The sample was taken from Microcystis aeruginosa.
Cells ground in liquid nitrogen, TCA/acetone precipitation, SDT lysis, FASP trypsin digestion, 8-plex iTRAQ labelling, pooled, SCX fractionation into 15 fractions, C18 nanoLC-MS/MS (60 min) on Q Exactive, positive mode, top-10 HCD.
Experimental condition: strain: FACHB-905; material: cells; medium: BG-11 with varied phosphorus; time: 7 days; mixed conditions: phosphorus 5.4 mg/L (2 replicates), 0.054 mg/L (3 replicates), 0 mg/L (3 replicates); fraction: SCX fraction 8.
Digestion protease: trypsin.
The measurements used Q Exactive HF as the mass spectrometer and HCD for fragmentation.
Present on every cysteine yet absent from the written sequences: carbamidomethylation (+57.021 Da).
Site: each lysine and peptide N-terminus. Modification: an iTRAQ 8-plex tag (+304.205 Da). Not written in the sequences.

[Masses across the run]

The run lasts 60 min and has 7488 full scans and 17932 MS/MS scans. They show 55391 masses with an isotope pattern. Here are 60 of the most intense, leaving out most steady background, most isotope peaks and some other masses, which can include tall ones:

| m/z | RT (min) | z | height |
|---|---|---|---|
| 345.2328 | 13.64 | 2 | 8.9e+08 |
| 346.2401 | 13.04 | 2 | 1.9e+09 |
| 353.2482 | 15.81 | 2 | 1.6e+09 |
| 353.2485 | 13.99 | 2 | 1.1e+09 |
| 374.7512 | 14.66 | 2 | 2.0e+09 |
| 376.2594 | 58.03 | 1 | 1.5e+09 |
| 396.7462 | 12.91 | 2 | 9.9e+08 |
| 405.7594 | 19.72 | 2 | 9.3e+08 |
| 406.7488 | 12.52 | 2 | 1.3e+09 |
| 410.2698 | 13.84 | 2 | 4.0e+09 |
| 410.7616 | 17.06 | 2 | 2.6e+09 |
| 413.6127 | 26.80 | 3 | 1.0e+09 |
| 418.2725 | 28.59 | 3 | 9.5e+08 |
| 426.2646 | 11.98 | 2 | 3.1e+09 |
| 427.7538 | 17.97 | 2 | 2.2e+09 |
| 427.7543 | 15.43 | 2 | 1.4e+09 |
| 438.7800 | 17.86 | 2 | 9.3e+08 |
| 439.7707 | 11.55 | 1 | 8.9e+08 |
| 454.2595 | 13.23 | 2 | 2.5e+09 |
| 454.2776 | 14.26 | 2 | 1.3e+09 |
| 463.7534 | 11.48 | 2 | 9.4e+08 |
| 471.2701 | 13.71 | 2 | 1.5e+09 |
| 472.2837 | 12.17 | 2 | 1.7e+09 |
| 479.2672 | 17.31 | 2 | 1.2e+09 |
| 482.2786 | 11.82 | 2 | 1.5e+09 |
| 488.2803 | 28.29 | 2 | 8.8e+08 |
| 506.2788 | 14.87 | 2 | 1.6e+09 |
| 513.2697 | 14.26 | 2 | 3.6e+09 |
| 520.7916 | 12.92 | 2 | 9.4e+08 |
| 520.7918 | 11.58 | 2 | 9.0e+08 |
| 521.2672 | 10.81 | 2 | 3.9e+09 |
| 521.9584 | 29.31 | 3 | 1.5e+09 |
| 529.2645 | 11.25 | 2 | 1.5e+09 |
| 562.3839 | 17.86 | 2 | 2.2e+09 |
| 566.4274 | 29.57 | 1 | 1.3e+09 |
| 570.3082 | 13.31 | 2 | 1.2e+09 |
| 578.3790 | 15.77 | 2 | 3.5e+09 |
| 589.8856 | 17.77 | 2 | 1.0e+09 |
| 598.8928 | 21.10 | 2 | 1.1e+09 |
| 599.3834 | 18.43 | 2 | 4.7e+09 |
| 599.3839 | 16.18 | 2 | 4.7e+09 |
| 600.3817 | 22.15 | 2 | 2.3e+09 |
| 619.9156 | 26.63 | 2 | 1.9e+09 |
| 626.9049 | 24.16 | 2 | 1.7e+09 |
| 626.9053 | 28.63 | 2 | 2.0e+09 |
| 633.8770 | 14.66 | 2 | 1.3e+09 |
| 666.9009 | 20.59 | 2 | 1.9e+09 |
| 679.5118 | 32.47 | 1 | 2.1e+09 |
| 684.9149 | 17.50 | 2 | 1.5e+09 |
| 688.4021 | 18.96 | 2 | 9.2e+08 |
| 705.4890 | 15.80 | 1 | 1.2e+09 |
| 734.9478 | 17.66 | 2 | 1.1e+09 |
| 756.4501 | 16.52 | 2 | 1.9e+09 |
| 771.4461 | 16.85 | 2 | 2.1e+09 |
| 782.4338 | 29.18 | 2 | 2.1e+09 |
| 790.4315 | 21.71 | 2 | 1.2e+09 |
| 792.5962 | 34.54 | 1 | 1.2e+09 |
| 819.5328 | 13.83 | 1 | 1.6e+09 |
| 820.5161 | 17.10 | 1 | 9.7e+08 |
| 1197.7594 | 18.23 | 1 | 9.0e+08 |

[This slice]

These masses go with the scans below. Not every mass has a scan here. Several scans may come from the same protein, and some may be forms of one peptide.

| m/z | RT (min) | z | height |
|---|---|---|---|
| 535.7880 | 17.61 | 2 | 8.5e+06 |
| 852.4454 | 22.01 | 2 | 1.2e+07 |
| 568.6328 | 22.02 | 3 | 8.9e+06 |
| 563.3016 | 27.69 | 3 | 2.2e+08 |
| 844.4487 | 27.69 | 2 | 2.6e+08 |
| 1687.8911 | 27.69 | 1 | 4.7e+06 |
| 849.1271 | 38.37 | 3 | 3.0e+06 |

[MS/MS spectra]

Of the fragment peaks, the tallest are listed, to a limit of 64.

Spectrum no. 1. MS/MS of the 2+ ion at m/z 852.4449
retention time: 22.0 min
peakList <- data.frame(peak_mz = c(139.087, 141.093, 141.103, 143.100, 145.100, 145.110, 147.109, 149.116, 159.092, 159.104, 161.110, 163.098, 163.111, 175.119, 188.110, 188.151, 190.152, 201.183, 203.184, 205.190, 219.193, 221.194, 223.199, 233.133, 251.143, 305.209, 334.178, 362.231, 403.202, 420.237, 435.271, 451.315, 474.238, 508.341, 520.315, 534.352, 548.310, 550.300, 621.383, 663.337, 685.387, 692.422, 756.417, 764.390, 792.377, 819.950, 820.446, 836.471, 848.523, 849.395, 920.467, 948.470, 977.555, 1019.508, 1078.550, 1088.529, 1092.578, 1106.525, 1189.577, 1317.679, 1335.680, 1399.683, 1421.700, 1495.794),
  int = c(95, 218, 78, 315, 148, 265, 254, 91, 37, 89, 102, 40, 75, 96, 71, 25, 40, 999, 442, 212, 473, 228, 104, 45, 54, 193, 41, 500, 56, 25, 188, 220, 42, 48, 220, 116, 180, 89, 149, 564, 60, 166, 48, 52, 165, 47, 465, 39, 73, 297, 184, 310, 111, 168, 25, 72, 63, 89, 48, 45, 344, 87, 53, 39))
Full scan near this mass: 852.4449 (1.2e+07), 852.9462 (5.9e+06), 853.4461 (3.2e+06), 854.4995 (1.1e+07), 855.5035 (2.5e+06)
Match: GWDEGVASM[Oxidation]K, 0.99
From: Peptidyl-prolyl cis-trans isomerase (ytfC, B0JGJ4)
What each peak is: 159.092: imm W | 305.209: whole tag | 362.231: b1 | 451.315: y1 | 520.315: a2 | 534.352: y2-CH4SO | 548.310: b2 | 621.383: y3-CH4SO | 663.337: b3 | 685.387: y3 | 692.422: y4-CH4SO | 756.417: y4 | 792.377: b4 | 820.446: prec-CH4SO++ | 849.395: b5 | 920.467: a6 | 948.470: b6 | 977.555: y7-CH4SO | 1019.508: b7 | 1088.529: b8-H2O | 1092.578: y8-CH4SO | 1106.525: b8 | 1189.577: b9-CH4SO

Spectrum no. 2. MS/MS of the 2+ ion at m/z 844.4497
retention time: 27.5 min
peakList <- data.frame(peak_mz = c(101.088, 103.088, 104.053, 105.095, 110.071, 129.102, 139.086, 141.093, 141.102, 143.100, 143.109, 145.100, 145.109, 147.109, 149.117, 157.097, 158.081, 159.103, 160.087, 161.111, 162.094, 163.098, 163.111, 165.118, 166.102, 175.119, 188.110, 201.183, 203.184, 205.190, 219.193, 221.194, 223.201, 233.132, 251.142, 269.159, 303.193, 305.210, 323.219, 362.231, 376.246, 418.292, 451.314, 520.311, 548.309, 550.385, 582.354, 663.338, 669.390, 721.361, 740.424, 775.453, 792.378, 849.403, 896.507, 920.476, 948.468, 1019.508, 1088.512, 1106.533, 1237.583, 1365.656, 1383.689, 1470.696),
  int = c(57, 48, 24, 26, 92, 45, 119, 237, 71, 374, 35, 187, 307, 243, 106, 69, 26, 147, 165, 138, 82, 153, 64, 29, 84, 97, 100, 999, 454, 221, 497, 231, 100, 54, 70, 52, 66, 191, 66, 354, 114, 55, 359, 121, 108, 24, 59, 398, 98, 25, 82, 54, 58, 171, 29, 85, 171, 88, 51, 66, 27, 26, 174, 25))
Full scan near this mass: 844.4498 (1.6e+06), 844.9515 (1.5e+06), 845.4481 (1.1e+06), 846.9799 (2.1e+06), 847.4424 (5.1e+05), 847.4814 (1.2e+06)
Compared with scan 1, the neutral mass is about 15.99 Da lighter. The peaks in common include that scan's b2, b3, b4, b5, b6, b7, b8 and y1. Moved by the same mass: that scan's y3 to 669.390, y4 to 740.424.
Match: GWDEGVASMK, 0.99
From: Peptidyl-prolyl cis-trans isomerase (ytfC, B0JGJ4)
What each peak is: 104.053: imm M | 305.210: whole tag | 362.231: b1 | 451.314: y1 | 520.311: a2 | 548.309: b2 | 582.354: y2 | 663.338: b3 | 669.390: y3 | 740.424: y4 | 792.378: b4 | 849.403: b5 | 896.507: y6 | 920.476: a6 | 948.468: b6 | 1019.508: b7 | 1088.512: b8-H2O | 1106.533: b8 | 1237.583: b9

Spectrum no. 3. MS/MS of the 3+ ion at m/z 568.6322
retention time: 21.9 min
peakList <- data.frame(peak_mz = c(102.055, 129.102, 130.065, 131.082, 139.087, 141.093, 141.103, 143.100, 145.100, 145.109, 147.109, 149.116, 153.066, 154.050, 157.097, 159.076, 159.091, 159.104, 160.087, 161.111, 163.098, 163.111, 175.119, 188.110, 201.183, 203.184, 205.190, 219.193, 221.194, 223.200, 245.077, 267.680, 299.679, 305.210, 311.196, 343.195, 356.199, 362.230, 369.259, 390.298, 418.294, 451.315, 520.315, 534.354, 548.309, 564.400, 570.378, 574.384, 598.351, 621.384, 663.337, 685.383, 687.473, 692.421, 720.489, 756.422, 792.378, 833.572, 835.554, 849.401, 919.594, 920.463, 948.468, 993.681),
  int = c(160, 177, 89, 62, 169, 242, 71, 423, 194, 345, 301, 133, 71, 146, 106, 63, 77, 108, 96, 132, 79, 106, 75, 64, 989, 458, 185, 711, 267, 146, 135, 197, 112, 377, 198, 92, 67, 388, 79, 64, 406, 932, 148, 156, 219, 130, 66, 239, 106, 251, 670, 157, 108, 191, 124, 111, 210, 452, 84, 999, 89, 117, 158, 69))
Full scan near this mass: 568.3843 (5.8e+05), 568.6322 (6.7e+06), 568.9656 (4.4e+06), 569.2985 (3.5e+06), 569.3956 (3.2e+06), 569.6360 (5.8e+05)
Same neutral mass as scan 1, in a different charge state and at about the same time. The peaks in common include scan 1's b2, b3, b4, b5, b6, y1, y3 and y4.
Match: GWDEGVASM[Oxidation]K, 0.99
From: Peptidyl-prolyl cis-trans isomerase (ytfC, B0JGJ4)
What each peak is: 102.055: imm E | 159.091: imm W | 267.680: y2-CH4SO++ | 299.679: y2++ | 305.210: whole tag | 311.196: y3-CH4SO++ | 343.195: y3++ | 362.230: b1 | 451.315: y1 | 520.315: a2 | 534.354: y2-CH4SO | 548.309: b2 | 598.351: y2 | 621.384: y3-CH4SO | 663.337: b3 | 685.383: y3 | 692.421: y4-CH4SO | 756.422: y4 | 792.378: b4 | 849.401: b5 | 948.468: b6

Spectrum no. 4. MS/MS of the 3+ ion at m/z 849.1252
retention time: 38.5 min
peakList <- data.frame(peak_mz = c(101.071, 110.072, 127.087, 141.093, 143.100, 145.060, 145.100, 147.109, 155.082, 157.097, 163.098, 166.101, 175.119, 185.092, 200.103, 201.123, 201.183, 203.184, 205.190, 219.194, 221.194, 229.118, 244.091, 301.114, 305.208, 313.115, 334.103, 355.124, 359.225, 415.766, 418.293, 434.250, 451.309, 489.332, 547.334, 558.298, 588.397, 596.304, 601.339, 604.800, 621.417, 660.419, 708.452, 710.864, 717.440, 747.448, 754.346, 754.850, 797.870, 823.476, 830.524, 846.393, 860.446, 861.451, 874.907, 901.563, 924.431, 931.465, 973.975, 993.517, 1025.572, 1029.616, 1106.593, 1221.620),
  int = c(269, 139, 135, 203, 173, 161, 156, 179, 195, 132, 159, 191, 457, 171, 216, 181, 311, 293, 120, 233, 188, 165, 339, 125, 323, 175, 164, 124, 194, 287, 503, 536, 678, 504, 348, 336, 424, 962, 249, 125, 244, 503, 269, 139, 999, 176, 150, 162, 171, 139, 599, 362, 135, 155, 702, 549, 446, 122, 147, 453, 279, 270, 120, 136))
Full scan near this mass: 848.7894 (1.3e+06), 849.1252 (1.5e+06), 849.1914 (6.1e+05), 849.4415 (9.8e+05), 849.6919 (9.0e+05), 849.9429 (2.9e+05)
Match: EIISMDLDQAVTTDSGLK isolated at M+1, 0.99
From: Peptidyl-prolyl cis-trans isomerase (ytfC, B0JGJ4)
What each peak is: 101.071: imm Q | 305.208: whole tag | 334.103: int SMD | 434.250: b1 | 451.309: y1 | 547.334: b2 | 621.417: y3 | 660.419: b3 | 708.452: y4 | 710.864: y11-H2O++ | 747.448: b4 | 823.476: y5 | 993.517: b6 | 1025.572: y7 | 1106.593: b7 | 1221.620: b8

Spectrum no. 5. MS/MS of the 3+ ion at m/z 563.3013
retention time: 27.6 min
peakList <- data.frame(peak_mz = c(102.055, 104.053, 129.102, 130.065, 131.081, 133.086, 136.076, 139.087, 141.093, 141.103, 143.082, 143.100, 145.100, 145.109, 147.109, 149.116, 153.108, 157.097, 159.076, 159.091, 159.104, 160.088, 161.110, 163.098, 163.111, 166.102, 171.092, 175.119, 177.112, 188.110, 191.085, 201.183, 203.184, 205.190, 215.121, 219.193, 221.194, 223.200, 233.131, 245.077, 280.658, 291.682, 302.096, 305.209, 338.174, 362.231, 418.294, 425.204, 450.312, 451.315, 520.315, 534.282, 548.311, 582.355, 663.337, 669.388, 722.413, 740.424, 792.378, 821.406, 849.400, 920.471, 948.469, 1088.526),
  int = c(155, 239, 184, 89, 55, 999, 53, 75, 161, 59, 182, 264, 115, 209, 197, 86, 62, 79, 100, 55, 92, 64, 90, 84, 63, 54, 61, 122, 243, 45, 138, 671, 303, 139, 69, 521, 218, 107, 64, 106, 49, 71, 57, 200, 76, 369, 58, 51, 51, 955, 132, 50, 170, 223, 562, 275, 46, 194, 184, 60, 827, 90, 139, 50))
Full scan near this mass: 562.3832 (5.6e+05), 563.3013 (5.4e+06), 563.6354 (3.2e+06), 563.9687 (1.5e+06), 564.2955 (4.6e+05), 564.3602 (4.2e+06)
The same neutral mass as scan 2, in a different charge state and at about the same time. Shared peaks include that scan's b3, b4, b5, b6, y1, y2, y3 and y4.
Match: GWDEGVASMK, 0.99
From: Peptidyl-prolyl cis-trans isomerase (ytfC, B0JGJ4)
What each peak is: 102.055: imm E | 104.053: imm M | 159.091: imm W | 291.682: y2++ | 302.096: int DEG | 305.209: whole tag | 362.231: b1 | 451.315: y1 | 520.315: a2 | 548.311: b2 | 582.355: y2 | 663.337: b3 | 669.388: y3 | 722.413: y4-H2O | 740.424: y4 | 792.378: b4 | 821.406: a5 | 849.400: b5 | 920.471: a6 | 948.469: b6 | 1088.526: b8-H2O

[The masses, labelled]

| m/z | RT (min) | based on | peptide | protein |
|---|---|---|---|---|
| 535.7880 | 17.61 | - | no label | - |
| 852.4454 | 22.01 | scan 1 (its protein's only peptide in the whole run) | GWDEGVASM[Oxidation]K | ytfC (rests on one peptide) |
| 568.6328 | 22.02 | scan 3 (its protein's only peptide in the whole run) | GWDEGVASM[Oxidation]K | ytfC (rests on one peptide) |
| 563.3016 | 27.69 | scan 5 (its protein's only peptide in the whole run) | GWDEGVASMK | ytfC (rests on one peptide) |
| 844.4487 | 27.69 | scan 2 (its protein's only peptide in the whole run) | GWDEGVASMK | ytfC (rests on one peptide) |
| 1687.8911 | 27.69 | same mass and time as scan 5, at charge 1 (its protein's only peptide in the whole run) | GWDEGVASMK | ytfC (rests on one peptide) |
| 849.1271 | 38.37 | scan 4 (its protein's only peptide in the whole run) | EIISMDLDQAVTTDSGLK isolated at M+1 | ytfC (rests on one peptide) |

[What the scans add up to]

- Scans 1, 2, 3, 4 and 5: 2 peptides of Peptidyl-prolyl cis-trans isomerase (ytfC, B0JGJ4). These scans cover residues 49-66 and 120-129 of its 169 residues.